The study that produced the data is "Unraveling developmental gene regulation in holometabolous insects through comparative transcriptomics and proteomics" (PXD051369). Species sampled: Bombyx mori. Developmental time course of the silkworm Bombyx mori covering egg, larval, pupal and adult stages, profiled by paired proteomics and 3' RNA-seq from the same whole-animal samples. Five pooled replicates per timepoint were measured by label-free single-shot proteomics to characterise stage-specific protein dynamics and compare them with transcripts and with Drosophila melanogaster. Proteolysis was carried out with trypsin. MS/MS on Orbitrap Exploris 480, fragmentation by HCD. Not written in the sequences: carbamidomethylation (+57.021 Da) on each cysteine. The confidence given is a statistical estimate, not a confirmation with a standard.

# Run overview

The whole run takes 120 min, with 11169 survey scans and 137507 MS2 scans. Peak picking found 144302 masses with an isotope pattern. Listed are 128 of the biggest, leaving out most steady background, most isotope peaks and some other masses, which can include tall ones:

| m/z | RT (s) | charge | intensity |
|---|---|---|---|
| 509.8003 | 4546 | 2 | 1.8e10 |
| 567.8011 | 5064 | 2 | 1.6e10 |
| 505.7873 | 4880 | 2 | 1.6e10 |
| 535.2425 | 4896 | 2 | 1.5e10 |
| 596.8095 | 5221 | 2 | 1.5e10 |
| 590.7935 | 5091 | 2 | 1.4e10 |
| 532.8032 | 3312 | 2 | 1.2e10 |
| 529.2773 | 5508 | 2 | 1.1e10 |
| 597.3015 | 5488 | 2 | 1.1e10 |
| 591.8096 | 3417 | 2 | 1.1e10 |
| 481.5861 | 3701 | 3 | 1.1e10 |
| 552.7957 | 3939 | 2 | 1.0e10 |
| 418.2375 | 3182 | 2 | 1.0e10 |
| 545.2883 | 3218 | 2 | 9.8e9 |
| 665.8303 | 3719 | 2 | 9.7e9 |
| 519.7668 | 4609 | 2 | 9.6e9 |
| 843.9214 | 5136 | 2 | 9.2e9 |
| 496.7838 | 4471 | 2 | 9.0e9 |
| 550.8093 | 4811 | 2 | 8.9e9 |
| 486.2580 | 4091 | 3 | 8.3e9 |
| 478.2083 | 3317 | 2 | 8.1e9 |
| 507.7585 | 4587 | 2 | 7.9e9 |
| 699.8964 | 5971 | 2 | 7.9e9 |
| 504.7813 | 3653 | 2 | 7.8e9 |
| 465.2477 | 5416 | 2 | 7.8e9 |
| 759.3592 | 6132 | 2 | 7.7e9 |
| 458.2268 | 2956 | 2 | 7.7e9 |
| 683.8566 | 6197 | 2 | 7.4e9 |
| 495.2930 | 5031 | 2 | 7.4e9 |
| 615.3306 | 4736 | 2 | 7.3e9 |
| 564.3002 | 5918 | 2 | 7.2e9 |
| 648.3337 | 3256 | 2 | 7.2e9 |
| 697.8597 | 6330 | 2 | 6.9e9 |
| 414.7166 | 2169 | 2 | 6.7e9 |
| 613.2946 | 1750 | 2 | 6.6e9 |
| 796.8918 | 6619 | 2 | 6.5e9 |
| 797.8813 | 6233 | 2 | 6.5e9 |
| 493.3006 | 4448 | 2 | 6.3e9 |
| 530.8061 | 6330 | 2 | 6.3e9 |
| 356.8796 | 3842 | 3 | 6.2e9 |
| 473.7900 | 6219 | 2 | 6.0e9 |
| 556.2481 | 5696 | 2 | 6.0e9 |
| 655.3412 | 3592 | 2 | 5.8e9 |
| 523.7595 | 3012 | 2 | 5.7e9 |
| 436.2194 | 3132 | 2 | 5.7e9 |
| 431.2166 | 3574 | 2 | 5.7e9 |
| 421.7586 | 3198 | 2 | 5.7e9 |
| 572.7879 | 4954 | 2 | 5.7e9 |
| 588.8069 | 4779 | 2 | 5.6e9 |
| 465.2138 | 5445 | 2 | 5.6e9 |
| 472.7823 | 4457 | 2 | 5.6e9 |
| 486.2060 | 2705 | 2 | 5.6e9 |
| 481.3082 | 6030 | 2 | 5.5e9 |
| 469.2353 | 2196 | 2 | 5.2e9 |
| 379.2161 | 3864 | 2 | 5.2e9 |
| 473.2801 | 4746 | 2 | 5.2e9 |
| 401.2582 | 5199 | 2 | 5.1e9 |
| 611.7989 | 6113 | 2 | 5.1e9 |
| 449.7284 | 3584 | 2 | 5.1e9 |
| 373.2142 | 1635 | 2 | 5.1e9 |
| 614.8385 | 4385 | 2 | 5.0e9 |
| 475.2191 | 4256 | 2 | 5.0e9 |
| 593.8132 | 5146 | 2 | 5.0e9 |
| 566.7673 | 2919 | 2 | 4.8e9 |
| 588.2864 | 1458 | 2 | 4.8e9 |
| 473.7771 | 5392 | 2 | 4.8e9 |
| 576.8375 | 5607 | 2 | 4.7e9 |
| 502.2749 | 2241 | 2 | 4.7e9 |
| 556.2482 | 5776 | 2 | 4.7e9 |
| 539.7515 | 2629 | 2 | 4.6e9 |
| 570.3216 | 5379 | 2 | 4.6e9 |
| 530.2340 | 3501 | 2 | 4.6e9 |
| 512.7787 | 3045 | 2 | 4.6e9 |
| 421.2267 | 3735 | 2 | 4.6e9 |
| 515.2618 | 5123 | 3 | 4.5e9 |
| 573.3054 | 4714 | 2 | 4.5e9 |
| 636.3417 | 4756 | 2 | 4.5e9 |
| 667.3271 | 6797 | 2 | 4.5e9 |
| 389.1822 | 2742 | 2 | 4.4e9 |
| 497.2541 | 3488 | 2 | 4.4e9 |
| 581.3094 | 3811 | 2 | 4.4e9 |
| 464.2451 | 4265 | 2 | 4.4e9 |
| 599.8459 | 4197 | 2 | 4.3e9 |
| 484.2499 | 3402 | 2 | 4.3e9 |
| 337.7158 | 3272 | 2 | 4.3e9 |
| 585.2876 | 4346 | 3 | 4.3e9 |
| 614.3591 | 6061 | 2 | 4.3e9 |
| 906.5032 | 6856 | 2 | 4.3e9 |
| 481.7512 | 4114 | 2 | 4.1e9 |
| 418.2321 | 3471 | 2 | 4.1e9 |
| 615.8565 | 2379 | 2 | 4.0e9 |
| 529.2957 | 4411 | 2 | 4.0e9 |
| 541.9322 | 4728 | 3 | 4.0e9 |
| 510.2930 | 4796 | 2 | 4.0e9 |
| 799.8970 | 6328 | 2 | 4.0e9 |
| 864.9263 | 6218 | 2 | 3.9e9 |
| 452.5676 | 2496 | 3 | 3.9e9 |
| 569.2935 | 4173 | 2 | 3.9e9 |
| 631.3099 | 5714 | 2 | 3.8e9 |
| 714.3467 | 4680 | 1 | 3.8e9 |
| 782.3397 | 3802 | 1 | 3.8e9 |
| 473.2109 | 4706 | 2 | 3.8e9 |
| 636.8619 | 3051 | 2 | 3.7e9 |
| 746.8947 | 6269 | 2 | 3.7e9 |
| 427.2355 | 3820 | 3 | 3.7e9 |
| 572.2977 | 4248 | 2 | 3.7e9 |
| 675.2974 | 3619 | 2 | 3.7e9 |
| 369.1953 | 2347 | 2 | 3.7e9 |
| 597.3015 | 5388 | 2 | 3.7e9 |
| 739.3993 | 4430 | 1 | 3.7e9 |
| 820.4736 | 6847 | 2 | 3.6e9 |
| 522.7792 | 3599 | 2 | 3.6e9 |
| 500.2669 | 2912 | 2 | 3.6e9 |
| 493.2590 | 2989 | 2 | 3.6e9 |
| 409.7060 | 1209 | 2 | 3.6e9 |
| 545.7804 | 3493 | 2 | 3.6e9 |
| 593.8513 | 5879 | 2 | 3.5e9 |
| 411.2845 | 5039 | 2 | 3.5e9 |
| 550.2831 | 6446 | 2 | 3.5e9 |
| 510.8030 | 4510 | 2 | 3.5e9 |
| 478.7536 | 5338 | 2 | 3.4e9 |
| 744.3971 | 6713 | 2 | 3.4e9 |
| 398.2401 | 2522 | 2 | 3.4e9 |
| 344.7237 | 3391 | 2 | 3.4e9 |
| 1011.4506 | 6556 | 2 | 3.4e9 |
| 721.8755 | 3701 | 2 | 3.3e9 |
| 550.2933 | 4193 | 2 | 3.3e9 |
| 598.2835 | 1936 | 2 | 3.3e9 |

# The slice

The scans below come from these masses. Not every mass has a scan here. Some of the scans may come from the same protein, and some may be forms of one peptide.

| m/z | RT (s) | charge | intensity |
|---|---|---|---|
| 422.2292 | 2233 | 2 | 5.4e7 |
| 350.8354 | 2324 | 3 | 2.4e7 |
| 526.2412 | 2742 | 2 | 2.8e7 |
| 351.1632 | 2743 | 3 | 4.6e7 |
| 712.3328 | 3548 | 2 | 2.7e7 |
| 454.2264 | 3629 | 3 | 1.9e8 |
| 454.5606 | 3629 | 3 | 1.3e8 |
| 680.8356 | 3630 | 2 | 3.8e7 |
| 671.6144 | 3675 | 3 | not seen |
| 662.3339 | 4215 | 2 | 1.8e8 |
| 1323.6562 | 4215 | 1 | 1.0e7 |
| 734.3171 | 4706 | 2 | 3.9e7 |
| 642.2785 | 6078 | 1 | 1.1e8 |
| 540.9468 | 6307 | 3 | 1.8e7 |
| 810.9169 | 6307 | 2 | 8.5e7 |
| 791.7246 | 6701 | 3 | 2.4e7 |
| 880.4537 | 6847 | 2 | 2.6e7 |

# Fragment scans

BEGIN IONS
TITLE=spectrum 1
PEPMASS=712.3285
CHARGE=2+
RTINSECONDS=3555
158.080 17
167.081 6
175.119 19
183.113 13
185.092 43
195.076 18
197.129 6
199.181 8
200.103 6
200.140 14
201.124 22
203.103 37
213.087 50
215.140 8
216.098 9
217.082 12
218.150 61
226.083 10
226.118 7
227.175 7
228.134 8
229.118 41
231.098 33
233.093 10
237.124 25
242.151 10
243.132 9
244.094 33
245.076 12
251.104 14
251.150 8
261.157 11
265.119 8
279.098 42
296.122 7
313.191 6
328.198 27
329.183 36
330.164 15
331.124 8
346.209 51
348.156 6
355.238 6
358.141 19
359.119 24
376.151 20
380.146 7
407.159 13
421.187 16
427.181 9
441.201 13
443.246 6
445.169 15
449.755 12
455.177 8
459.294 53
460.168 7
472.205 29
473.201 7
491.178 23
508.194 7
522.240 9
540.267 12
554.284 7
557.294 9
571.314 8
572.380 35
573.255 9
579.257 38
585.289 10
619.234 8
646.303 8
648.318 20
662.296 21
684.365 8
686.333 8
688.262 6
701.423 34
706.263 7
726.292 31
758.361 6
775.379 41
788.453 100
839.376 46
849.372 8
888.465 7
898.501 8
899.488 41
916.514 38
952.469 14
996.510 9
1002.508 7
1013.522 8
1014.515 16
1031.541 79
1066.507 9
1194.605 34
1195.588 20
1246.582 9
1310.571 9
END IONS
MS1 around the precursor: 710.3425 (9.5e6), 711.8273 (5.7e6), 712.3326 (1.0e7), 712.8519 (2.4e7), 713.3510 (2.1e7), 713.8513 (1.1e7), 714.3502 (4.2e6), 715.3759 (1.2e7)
What it could be: {"IDENILM[Oxidation]GTCNK": "90%"}
Protein: Protein mesh (H9JIQ1)
Annotated peaks:
a2	201.124
b2	229.118
y2	261.157
a3	330.164
y3	421.187
b4-NH3	455.177
b4	472.205
y4	522.240
a5	557.294
y5	579.257
b5	585.289
y6-CH4SO	662.296
y6	726.292
y7-CH4SO	775.379
y7	839.376
y8-CH4SO	888.465
y8	952.469
y9-CH4SO	1002.508
y9	1066.507
y11-CH4SO	1246.582
y11	1310.571

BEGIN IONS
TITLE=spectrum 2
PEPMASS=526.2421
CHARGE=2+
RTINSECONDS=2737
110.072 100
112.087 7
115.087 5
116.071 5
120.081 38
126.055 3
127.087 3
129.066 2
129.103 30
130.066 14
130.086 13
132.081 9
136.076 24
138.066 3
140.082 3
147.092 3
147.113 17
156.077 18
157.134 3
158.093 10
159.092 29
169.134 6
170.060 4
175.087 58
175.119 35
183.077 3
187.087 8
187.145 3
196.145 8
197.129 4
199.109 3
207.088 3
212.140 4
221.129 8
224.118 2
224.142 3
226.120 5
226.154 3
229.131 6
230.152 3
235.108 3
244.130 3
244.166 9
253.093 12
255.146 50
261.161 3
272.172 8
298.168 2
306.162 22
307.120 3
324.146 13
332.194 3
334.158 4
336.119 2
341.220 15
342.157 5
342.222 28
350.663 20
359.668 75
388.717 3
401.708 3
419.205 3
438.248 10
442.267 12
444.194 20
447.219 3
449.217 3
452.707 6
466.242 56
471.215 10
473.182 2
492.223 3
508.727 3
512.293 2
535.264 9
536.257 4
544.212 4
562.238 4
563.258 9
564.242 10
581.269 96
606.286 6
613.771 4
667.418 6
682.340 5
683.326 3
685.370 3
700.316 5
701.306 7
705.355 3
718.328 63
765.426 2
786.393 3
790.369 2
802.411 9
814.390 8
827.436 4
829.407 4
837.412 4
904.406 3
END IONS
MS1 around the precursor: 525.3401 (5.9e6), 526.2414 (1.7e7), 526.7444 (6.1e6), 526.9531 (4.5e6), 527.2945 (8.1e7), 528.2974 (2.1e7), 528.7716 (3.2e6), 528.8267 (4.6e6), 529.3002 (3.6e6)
What it could be: {"FWHN[Deamidated]GYAR": "99%"}
Protein: Protein mesh (H9JIQ1)
Annotated peaks:
H immonium	110.072
R-NH3 immonium	112.087
F immonium	120.081
Y immonium	136.076
y1-NH3	158.093
W immonium	159.092
y1	175.119
y2-NH3	229.131
int YA	235.108
int HN[Deamidated]	253.093
a2	306.162
int WH	324.146
b2	334.158
int N[Deamidated]GY	336.119
y6(2+)	359.668
y7-NH3(2+)	444.194
y4-NH3	449.217
y7(2+)	452.707
y4	466.242
b3	471.215
int HN[Deamidated]GY	473.182
y5-NH3	564.242
y5	581.269
y6-NH3	701.306
y6	718.328
y7	904.406

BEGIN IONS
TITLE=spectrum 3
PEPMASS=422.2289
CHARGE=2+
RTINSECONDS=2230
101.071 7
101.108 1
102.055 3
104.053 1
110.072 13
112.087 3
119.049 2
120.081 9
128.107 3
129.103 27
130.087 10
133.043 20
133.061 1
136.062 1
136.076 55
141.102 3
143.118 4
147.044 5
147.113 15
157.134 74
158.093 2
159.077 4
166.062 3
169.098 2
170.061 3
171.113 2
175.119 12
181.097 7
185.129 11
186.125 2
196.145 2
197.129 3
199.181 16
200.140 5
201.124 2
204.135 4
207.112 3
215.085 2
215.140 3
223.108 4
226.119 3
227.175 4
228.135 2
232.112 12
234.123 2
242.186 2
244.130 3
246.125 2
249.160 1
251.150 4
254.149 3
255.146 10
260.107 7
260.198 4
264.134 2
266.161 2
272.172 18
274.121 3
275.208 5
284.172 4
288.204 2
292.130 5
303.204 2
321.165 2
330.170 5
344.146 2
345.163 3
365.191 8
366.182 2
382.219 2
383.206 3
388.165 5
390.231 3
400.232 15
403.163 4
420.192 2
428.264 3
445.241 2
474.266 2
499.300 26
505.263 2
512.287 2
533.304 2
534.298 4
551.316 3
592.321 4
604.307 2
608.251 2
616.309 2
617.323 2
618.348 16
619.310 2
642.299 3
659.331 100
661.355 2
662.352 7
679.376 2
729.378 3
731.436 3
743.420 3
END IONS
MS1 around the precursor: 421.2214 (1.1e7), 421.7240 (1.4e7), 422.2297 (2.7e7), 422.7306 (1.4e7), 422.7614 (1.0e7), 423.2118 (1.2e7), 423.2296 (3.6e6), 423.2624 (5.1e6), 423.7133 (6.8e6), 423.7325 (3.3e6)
What it could be: {"AICVQPR": "98%"}
Protein: Protein mesh (H9JIQ1)
Annotated peaks:
Q immonium	101.071
R-NH3 immonium	112.087
C(cam) immonium	133.043
a2	157.134
y1-NH3	158.093
y1	175.119
b2	185.129
y2-NH3	255.146
y2	272.172
y5(2+)	330.170
b3	345.163
y3-H2O	382.219
y3-NH3	383.206
int CVQ	388.165
y3	400.232
y4	499.300
y5-NH3	642.299
y5	659.331

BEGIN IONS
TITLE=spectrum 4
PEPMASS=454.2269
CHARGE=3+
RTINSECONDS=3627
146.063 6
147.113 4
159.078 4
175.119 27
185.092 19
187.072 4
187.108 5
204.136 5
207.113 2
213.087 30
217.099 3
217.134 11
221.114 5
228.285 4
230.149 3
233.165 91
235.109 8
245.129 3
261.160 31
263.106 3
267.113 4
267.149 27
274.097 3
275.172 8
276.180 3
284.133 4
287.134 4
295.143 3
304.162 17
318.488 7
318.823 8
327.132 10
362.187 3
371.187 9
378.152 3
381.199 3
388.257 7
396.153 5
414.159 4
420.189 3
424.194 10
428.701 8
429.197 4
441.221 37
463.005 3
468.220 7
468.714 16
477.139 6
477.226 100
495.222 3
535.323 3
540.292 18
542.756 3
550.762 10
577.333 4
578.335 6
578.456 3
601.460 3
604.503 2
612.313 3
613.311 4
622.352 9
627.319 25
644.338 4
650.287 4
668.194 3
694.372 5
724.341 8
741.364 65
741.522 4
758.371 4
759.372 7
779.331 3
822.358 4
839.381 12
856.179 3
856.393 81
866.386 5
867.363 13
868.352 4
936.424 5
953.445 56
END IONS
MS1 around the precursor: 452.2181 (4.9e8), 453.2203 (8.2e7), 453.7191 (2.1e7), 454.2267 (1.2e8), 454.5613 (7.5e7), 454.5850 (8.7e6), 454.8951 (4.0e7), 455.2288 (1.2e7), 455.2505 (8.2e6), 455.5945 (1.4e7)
What it could be: {"IFFPDNSVHER": "99%"}
Protein: Protein mesh (H9JIQ1)
Annotated peaks:
y1	175.119
int PD-CO	185.092
int SV	187.108
int PD	213.087
int FP-CO	217.134
y3(2+)	221.114
a2	233.165
int FP	245.129
b2	261.160
int FF-CO	267.149
y2-NH3	287.134
int FF	295.143
y2	304.162
y8(3+)	318.488
y8(3+)+i	318.823
int PDN	327.132
y6(2+)	371.187
y7-NH3(2+)	420.189
y3-NH3	424.194
y7(2+)	428.701
y3	441.221
y8-H2O(2+)	468.220
y8-NH3(2+)	468.714
y8(2+)	477.226
y4	540.292
y9(2+)	550.762
y5	627.319
int PDNSVH	650.287
y6-NH3	724.341
y6	741.364
y7	856.393
y8-NH3	936.424
y8	953.445

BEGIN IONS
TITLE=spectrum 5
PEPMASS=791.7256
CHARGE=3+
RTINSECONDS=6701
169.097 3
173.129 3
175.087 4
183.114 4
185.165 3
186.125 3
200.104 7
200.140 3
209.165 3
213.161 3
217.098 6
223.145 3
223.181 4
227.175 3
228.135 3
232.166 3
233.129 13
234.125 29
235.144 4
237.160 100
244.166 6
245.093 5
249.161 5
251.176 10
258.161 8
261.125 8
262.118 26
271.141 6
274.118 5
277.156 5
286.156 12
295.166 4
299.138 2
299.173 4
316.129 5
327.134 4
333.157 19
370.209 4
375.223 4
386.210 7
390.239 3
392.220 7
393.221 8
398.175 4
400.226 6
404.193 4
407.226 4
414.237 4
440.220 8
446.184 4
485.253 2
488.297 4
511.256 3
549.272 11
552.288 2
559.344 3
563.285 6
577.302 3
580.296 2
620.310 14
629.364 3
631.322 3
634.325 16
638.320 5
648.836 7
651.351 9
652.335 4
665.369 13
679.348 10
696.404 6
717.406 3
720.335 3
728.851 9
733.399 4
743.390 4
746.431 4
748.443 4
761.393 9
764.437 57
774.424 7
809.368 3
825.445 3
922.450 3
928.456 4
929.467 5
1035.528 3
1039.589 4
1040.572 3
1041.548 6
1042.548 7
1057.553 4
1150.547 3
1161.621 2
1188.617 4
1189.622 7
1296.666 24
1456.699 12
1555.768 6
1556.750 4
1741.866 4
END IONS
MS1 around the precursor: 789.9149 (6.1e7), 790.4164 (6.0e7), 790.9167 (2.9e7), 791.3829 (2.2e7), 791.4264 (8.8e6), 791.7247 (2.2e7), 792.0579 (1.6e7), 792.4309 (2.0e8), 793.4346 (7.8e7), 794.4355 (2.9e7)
What it could be: {"NFAAQVWVCPCTLEHALLDK as its M+1 isotope": "99%"}
Protein: Protein mesh (H9JIQ1)
Annotated peaks:
a2	234.125
b2-NH3	245.093
b2	262.118
int AAQ	271.141
int AQV	299.173
b3-NH3	316.129
b3	333.157
int AAQV	370.209
y3	375.223
b4	404.193
int WVC	446.184
int AQVW	485.253
y5	559.344
b6	631.322
y11(2+)	648.836
y6	696.404
y12-NH3(2+)	720.335
y12(2+)	728.851
y7	825.445
y9	1039.589
y11	1296.666
y12	1456.699
y13	1555.768
y14	1741.866

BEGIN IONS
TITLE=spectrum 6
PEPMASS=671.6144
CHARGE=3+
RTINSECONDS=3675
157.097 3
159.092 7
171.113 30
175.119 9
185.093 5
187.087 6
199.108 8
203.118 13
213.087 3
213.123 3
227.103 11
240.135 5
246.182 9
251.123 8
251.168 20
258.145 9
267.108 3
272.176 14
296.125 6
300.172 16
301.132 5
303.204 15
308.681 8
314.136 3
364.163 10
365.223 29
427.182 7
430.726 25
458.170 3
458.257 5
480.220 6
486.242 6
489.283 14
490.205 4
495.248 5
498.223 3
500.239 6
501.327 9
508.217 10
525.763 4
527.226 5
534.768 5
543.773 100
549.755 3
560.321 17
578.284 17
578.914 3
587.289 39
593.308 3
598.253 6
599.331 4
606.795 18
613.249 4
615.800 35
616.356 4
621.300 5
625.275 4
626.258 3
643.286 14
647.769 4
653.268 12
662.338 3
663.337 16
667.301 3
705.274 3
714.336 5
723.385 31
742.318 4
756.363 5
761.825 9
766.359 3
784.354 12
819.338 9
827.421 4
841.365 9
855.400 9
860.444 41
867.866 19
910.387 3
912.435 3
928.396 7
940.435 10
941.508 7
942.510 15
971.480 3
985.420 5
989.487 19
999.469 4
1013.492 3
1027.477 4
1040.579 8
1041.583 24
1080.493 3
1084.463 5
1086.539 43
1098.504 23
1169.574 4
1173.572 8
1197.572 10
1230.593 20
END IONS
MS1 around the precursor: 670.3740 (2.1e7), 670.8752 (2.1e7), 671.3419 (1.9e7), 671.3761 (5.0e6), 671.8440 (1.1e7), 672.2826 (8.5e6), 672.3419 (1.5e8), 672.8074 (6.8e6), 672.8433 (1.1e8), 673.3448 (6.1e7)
What it could be: {"FMPDLDCDRDTNPTCR": "80%", "anything else": "20%"}
Protein: Protein mesh (H9JIQ1), if the peptide is right
Annotated peaks:
y1	175.119
a2	251.123
y14(3+)	578.914
y10(2+)	647.769
y12(2+)	761.825
y13(2+)	819.338
y14(2+)	867.866

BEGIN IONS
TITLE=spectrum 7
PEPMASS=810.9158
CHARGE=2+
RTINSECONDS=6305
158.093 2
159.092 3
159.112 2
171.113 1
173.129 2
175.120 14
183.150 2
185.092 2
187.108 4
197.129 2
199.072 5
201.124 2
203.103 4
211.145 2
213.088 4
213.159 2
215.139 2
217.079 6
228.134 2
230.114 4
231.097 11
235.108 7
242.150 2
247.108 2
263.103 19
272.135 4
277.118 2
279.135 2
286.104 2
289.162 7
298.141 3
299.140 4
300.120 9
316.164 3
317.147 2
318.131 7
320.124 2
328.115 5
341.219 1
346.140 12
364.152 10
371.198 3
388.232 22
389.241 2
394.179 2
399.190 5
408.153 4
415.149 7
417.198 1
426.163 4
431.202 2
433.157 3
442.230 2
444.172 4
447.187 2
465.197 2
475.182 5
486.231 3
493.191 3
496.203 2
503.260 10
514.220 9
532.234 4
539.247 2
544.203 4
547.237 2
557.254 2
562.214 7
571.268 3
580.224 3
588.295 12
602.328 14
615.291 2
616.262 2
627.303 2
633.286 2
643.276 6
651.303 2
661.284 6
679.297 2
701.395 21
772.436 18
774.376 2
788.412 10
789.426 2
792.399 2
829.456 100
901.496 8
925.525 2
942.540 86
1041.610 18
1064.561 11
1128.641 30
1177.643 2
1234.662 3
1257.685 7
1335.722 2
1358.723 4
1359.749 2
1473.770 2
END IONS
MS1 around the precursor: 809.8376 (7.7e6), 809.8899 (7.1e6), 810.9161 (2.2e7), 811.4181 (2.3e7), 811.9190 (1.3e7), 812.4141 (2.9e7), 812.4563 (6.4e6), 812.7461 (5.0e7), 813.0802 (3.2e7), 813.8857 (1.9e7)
What it could be: {"FDTESVLGAVVDVNR": "99%"}
Protein: Protein mesh (H9JIQ1)
Annotated peaks:
y1-NH3	158.093
int SV-CO	159.112
int LG	171.113
y1	175.120
int SV	187.108
int TE-CO	203.103
int TE-H2O	213.088
int VL	213.159
int GAV	228.134
int TE	231.097
a2	235.108
int LGA	242.150
b2	263.103
y2-NH3	272.135
y2	289.162
int TES-H2O	300.120
int TES	318.131
int VLGA	341.219
b3-H2O	346.140
b3	364.152
y3	388.232
int TESV	417.198
int DTES	433.157
a4	465.197
b4-H2O	475.182
y4-NH3	486.231
b4	493.191
y4	503.260
b5-H2O	562.214
b5	580.224
y5	602.328
a6	651.303
b6-H2O	661.284
b6	679.297
y6	701.395
y7	772.436
b7-H2O	774.376
y8	829.456
y9	942.540
y10	1041.610
y11	1128.641
y12	1257.685
y13	1358.723
y14	1473.770

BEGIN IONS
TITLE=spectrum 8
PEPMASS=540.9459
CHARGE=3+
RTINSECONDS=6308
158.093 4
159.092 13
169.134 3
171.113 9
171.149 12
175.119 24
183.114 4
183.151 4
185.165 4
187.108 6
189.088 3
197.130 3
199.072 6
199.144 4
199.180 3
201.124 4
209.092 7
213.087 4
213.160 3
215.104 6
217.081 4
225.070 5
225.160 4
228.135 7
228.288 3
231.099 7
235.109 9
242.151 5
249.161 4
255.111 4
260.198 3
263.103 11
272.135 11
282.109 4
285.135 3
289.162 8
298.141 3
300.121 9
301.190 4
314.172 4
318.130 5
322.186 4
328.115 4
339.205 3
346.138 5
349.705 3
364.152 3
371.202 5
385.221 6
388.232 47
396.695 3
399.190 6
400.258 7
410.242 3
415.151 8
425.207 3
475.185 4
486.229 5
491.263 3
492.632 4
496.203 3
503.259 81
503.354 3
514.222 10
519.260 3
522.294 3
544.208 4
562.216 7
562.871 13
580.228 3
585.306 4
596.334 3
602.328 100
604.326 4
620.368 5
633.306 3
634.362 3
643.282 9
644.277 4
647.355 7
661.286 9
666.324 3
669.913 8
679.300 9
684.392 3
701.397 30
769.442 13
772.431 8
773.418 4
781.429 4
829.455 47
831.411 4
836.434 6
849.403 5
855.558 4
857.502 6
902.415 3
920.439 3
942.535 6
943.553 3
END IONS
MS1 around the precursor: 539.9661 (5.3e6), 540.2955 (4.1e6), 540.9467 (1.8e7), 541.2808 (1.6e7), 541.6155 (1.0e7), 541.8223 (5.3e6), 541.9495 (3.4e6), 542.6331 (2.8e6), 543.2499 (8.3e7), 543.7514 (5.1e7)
Same neutral mass as scan 7, in a different charge state and at about the same time. Recurring here: scan 7's y2, y3, y4, y5, y6, y7, y8 and y9.
What it could be: {"FDTESVLGAVVDVNR": "99%"}
Protein: Protein mesh (H9JIQ1)
Annotated peaks:
y1-NH3	158.093
int LG	171.113
int VV-CO	171.149
y1	175.119
int VL-CO	185.165
int SV	187.108
int DT-CO	189.088
int DT-H2O	199.072
int VV	199.144
int TE-H2O	213.087
int VL	213.160
int VD	215.104
int DT	217.081
int GAV	228.135
int TE	231.099
a2	235.109
int LGA	242.151
b2	263.103
y2-NH3	272.135
y2	289.162
int TES-H2O	300.121
int VVD	314.172
int TES	318.130
b3-H2O	346.138
b3	364.152
y3-NH3	371.202
y3	388.232
b4-H2O	475.185
y4-NH3	486.229
y4	503.259
b5-H2O	562.216
b5	580.228
y5-NH3	585.306
y5	602.328
b6-H2O	661.286
b6	679.300
y6	701.397
y7	772.431
y8	829.455
b8	849.403
b9	920.439
y9	942.535

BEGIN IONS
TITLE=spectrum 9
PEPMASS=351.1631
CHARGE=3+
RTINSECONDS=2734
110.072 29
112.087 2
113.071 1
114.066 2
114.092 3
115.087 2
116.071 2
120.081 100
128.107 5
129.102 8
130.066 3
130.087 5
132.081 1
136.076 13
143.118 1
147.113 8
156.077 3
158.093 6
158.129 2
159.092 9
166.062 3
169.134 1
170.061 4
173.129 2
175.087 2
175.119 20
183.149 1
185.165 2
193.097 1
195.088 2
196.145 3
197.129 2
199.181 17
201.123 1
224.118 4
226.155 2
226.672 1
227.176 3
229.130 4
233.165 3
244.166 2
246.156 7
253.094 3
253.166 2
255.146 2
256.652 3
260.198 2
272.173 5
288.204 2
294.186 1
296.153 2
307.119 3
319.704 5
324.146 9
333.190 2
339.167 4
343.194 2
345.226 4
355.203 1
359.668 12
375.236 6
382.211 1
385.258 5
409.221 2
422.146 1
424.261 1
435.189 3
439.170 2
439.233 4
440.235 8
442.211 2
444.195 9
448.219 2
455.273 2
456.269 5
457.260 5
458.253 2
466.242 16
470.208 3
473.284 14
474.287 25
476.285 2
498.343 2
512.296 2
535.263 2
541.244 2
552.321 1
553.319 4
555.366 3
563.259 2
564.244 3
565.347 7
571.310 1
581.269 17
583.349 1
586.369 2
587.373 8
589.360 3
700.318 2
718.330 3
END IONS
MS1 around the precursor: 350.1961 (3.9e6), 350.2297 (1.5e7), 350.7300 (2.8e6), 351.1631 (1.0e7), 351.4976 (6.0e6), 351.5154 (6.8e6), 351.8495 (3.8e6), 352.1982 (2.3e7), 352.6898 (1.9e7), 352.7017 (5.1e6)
Same neutral mass as scan 2, in a different charge state and at about the same time. Recurring here: scan 2's y1, y4, y5, y6 and y6(2+).
What it could be: {"FWHN[Deamidated]GYAR": "99%"}
Protein: Protein mesh (H9JIQ1)
Annotated peaks:
H immonium	110.072
R-NH3 immonium	112.087
F immonium	120.081
Y immonium	136.076
y1-NH3	158.093
W immonium	159.092
y1	175.119
y2-NH3	229.130
y2	246.156
int HN[Deamidated]	253.094
int WH-CO	296.153
int WH	324.146
y6(2+)	359.668
y3	409.221
int WHN[Deamidated]	439.170
y7-NH3(2+)	444.195
y4	466.242
y5-NH3	564.244
y5	581.269
y6	718.330

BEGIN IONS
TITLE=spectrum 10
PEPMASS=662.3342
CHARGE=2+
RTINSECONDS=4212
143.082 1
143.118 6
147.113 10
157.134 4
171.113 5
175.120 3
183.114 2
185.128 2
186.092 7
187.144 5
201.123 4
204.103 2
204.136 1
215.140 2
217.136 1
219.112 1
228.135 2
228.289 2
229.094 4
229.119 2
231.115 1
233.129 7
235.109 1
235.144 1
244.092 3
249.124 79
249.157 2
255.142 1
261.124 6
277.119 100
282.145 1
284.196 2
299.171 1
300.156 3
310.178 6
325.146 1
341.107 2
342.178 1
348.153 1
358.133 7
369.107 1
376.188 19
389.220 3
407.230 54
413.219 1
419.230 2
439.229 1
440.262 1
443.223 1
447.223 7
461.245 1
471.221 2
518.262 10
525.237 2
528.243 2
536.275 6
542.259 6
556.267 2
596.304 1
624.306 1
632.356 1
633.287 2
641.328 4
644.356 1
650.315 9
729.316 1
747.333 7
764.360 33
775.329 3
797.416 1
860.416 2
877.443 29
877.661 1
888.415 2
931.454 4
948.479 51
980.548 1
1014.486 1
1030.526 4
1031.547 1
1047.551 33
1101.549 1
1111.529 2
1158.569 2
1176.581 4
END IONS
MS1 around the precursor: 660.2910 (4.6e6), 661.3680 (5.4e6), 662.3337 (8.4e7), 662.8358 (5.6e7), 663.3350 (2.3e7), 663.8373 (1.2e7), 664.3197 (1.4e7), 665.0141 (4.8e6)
What it could be: {"FEVAINNEPYK": "99%"}
Protein: Protein mesh (H9JIQ1)
Annotated peaks:
int VA-CO	143.118
y1	147.113
int AI-CO	157.134
int VA	171.113
int AI	185.128
int EV-CO	201.123
int IN	228.135
int NN	229.094
int EV	229.119
int PY-CO	233.129
int NE	244.092
a2	249.124
int PY	261.124
b2	277.119
int EVA-H2O	282.145
int VAI	284.196
int AIN	299.171
int EVA	300.156
y2	310.178
int INN	342.178
b3	376.188
y3-H2O	389.220
y3	407.230
a4	419.230
y7(2+)	439.229
b4	447.223
int INNE	471.221
y4-H2O	518.262
y4	536.275
y5-NH3	633.287
y5	650.315
y6-NH3	747.333
y6	764.360
y7-NH3	860.416
y7	877.443
y8-NH3	931.454
y8	948.479
b9	1014.486
y9-NH3	1030.526
y9	1047.551

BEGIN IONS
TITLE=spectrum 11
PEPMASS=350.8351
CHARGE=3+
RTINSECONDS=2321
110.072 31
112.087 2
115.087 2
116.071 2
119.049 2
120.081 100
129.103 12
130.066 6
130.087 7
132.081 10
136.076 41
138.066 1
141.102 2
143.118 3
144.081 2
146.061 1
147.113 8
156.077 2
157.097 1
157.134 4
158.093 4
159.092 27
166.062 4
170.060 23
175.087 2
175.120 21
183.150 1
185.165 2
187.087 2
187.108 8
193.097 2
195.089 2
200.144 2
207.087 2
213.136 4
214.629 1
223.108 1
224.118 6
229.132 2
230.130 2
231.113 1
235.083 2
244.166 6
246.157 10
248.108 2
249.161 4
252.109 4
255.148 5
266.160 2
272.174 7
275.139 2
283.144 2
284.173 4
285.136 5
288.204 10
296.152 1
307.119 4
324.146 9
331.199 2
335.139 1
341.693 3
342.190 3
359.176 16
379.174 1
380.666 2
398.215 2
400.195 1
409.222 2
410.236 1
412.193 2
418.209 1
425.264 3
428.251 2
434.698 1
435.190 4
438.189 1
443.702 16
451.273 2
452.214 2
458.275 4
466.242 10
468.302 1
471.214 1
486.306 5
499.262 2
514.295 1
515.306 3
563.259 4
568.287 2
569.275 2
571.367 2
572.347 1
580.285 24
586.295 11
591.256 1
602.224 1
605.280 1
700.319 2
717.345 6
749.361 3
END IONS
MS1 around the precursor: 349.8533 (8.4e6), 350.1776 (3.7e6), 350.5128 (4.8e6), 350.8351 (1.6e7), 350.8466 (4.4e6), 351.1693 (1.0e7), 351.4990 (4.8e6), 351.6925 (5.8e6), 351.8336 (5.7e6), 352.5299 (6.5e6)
Relative to scan 9, this peptide measures about 0.98 Da lighter. Shared peaks include scan 9's y1, y2, y3 and y4. Moved by the same mass, divided by the ion's charge: that scan's y5 to 580.285, y6 to 717.345, y6(2+) to 359.176.
What it could be: {"FWHNGYAR": "99%"}
Protein: Protein mesh (H9JIQ1)
Annotated peaks:
H immonium	110.072
R-NH3 immonium	112.087
F immonium	120.081
Y immonium	136.076
y1-NH3	158.093
W immonium	159.092
y1	175.120
y2-NH3	229.132
y2	246.157
int HN	252.109
int WH-CO	296.152
int WH	324.146
y6(2+)	359.176
y3	409.222
int WHN	438.189
y7-NH3(2+)	443.702
y7(2+)	452.214
y4	466.242
b3	471.214
y5-NH3	563.259
y5	580.285
y6-NH3	700.319
y6	717.345

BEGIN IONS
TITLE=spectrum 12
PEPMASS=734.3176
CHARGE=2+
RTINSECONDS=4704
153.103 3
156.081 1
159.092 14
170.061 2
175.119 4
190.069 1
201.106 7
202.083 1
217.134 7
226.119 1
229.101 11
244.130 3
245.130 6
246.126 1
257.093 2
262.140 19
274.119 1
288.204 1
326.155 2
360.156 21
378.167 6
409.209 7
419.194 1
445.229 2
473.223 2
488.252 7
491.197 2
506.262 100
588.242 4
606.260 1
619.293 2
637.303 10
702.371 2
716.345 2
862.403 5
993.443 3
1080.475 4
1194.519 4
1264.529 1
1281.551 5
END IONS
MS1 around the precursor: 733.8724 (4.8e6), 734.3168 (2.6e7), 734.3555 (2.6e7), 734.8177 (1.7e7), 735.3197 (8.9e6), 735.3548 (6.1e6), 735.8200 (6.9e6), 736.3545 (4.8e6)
What it could be: {"WSNSMCNNWLR": "99%"}
Protein: Protein mesh (H9JIQ1)
Annotated peaks:
W immonium	159.092
y1	175.119
a2	246.126
b2	274.119
y2	288.204
y5	702.371
y6	862.403
y7	993.443
y8	1080.475
y9	1194.519
y10-NH3	1264.529
y10	1281.551

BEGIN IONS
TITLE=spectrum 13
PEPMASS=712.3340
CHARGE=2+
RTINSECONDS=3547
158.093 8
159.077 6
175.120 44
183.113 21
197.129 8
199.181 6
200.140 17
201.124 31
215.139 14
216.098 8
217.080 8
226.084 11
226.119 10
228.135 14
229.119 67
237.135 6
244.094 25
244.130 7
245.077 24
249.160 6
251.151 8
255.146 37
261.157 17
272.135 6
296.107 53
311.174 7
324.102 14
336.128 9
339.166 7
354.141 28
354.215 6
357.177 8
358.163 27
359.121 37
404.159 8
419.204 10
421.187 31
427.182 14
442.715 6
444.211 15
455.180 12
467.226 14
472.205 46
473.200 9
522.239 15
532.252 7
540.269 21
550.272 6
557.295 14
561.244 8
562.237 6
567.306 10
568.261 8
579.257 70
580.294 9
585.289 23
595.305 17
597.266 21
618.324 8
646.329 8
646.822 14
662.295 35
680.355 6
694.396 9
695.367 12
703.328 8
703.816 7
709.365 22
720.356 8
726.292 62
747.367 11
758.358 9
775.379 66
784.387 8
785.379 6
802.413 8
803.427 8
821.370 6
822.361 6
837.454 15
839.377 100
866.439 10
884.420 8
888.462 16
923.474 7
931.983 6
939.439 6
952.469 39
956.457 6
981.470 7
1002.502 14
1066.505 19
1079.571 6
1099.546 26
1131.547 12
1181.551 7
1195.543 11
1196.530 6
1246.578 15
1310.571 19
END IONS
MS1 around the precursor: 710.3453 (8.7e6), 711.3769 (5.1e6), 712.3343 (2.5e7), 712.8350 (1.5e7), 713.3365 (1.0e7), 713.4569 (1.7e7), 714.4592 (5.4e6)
Same precursor as scan 1 and at about the same time. Recurring here: scan 1's y3, y4, y5, y6, y7, y8, y9 and y11.
What it could be: {"IDENILM[Oxidation]GTCNK": "99%"}
Protein: Protein mesh (H9JIQ1)
Annotated peaks:
a2	201.124
b2	229.119
y2-NH3	244.130
y2	261.157
int ENI-H2O	339.166
int ENI	357.177
b3	358.163
int DEN	359.121
y3-NH3	404.159
y3	421.187
a4	444.211
b4-NH3	455.180
b4	472.205
y4	522.239
a5	557.295
y5-H2O	561.244
b5-NH3	568.261
y5	579.257
b5	585.289
y6-CH4SO	662.295
parent-H2O(2+)	703.328
parent-NH3(2+)	703.816
y6	726.292
y7-CH4SO	775.379
y7-H2O	821.370
y7	839.377
b8-H2O	884.420
y8-CH4SO	888.462
y8	952.469
y9-CH4SO	1002.502
y9	1066.505
y10-CH4SO	1131.547
y10	1195.543
y11-CH4SO	1246.578
y11	1310.571

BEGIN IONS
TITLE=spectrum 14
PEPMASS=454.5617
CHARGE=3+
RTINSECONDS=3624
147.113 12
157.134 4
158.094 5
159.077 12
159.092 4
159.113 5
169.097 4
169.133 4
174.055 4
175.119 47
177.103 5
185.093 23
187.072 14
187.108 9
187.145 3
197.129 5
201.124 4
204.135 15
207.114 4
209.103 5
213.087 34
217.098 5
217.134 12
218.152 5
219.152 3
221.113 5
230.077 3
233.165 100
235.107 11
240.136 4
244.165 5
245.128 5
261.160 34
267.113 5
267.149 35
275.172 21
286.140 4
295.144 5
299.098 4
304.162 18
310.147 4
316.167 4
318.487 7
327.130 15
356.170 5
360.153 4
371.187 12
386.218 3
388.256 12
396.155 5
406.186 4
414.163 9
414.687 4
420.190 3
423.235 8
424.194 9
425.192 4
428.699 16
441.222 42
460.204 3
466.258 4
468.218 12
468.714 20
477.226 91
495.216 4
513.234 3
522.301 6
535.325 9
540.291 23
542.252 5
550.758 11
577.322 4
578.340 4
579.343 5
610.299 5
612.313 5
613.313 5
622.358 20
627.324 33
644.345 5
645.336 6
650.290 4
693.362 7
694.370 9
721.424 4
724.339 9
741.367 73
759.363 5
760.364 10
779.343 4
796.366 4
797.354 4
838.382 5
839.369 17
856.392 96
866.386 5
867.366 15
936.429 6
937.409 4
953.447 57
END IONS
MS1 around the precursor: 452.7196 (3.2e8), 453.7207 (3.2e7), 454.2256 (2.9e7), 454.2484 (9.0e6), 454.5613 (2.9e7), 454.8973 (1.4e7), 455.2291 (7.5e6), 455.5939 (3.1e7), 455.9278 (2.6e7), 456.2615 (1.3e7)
What it could be: {"IFFPDNSVHER as its M+1 isotope": "99%"}
Protein: Protein mesh (H9JIQ1)
Annotated peaks:
y1-NH3	158.094
int SV-CO	159.113
int SV-H2O	169.097
y1	175.119
int PD-CO	185.093
int SV	187.108
int PD	213.087
int FP-CO	217.134
y3(2+)	221.113
int DN	230.077
a2	233.165
int FP	245.128
b2	261.160
int FF-CO	267.149
int FF	295.144
y2	304.162
y8(3+)	318.487
int PDN	327.130
int FPD	360.153
y6(2+)	371.187
int PDNS	414.163
y7-NH3(2+)	420.190
y3-NH3	424.194
y7(2+)	428.699
y3	441.222
y8-H2O(2+)	468.218
y8-NH3(2+)	468.714
y8(2+)	477.226
int PDNSV	513.234
y4	540.291
y9-NH3(2+)	542.252
y9(2+)	550.758
y5-NH3	610.299
y5	627.324
int PDNSVH	650.290
y6-NH3	724.339
y6	741.367
y7-H2O	838.382
y7-NH3	839.369
y7	856.392
y8	953.447

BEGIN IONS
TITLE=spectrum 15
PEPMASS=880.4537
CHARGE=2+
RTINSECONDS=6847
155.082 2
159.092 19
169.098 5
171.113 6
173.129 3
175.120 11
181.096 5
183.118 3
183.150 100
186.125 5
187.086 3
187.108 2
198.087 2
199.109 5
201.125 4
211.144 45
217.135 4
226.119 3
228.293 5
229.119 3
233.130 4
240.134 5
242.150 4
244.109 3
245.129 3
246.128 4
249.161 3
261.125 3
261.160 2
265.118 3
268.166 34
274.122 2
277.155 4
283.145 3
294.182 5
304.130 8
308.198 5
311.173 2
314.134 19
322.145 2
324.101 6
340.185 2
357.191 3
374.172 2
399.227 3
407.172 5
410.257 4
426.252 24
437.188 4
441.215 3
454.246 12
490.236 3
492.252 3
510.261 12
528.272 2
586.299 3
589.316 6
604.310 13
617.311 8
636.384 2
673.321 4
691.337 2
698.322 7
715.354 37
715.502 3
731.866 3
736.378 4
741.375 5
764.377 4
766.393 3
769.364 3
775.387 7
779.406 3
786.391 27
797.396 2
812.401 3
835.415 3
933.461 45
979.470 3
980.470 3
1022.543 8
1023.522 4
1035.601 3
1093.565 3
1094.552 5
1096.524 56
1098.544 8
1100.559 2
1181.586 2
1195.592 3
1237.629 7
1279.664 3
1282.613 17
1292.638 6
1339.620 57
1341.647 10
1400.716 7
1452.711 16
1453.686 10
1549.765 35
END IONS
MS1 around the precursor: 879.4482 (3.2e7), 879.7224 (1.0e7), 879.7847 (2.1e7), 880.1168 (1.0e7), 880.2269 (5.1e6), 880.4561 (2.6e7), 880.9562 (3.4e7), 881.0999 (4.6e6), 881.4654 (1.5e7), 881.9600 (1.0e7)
What it could be: {"PIPLGWYFAPQWER": "99%"}
Protein: Protein mesh (H9JIQ1)
Annotated peaks:
W immonium	159.092
int AP	169.098
int LG	171.113
y1	175.120
a2	183.150
b2	211.144
int PQ	226.119
int GW	244.109
int PLG	268.166
b3	308.198
int LGW	357.191
int GWY	407.172
int PLGW	454.246
int PLGWY	617.311
y5-NH3	698.322
y5	715.354
int PLGWYF	764.377
y6-NH3	769.364
y12(2+)	775.387
y6	786.391
y7	933.461
y8	1096.524
y9	1282.613
y10	1339.620
y11	1452.711
y12	1549.765

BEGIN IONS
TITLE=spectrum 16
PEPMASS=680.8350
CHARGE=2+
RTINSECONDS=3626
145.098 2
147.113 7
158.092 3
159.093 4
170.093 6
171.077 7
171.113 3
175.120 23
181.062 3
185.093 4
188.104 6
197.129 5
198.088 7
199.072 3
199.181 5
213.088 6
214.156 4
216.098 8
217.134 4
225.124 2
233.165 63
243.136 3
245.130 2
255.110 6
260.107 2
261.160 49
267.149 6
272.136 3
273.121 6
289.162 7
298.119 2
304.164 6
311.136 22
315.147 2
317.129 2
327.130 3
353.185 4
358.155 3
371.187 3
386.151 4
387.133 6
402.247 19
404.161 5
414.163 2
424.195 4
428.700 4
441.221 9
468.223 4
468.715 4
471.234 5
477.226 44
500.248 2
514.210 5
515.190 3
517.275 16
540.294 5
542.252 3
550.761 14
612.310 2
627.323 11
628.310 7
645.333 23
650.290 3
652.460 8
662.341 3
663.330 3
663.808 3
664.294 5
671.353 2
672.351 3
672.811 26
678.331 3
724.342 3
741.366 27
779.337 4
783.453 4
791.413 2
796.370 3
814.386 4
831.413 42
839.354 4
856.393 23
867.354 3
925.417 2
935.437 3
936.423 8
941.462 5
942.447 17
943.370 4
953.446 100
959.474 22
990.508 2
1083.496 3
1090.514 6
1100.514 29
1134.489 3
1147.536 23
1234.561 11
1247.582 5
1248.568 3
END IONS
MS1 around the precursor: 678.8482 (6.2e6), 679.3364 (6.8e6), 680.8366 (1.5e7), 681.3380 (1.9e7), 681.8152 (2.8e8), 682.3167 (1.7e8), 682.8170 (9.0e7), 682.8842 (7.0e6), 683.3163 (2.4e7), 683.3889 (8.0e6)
Same neutral mass as scan 4, at another charge and at about the same time. Shared peaks include scan 4's y5, y6, y6(2+), y7, y7(2+), y8, y8(2+) and y9(2+).
What it could be: {"IFFPDNSVHER": "99%"}
Protein: Protein mesh (H9JIQ1)
Annotated peaks:
y1-NH3	158.092
y1	175.120
int PD-CO	185.093
int PD	213.088
int FP-CO	217.134
a2	233.165
int FP	245.130
b2	261.160
y2	304.164
int PDN	327.130
y6(2+)	371.187
int PDNS	414.163
y3-NH3	424.195
y7(2+)	428.700
y3	441.221
y8-H2O(2+)	468.223
y8-NH3(2+)	468.715
y8(2+)	477.226
y4	540.294
y9-NH3(2+)	542.252
y9(2+)	550.761
y5	627.323
int PDNSVH	650.290
y6-NH3	724.342
y6	741.366
y7	856.393
y8-H2O	935.437
y8-NH3	936.423
y8	953.446
y9-NH3	1083.496
y9	1100.514
y10	1247.582
Another precursor seems to contribute: QSGMQWQDLNR (2+, m/z 681.82): b2 216.098, b3 273.121, y2 289.162, y3 402.247, b4 404.161, y4 517.275, y5 645.333, y6 831.413, y7 959.474, y8 1090.514, y9 1147.536, y10 1234.561

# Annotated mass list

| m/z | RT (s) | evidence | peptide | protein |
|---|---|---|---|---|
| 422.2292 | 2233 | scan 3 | AICVQPR | Protein mesh (H9JIQ1) |
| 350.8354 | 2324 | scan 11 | FWHNGYAR | Protein mesh (H9JIQ1) |
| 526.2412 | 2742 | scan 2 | FWHN[Deamidated]GYAR | Protein mesh (H9JIQ1) |
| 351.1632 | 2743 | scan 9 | FWHN[Deamidated]GYAR | Protein mesh (H9JIQ1) |
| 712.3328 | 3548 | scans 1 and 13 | IDENILM[Oxidation]GTCNK | Protein mesh (H9JIQ1) |
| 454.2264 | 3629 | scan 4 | IFFPDNSVHER | Protein mesh (H9JIQ1) |
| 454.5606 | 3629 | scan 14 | IFFPDNSVHER as its M+1 isotope | Protein mesh (H9JIQ1) |
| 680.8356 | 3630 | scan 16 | IFFPDNSVHER | Protein mesh (H9JIQ1) |
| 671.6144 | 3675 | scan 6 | FMPDLDCDRDTNPTCR (uncertain) | Protein mesh (H9JIQ1), if the peptide is right |
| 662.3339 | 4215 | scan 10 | FEVAINNEPYK | Protein mesh (H9JIQ1) |
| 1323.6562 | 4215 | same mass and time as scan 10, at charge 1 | FEVAINNEPYK | Protein mesh (H9JIQ1) |
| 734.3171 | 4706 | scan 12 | WSNSMCNNWLR | Protein mesh (H9JIQ1) |
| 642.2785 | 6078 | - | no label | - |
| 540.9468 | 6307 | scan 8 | FDTESVLGAVVDVNR | Protein mesh (H9JIQ1) |
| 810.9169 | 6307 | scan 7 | FDTESVLGAVVDVNR | Protein mesh (H9JIQ1) |
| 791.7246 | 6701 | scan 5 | NFAAQVWVCPCTLEHALLDK as its M+1 isotope | Protein mesh (H9JIQ1) |
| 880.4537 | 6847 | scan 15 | PIPLGWYFAPQWER | Protein mesh (H9JIQ1) |

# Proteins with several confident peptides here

- Scans 1, 2, 3, 4, 5, 7, 8, 9, 10, 11, 12, 13, 14, 15 and 16: 9 peptides of Protein mesh (H9JIQ1). These scans cover residues 412-423, 464-504, 521-531, 631-644, 650-660 and 667-686 of its 1583 residues. Scan 6 may belong here too.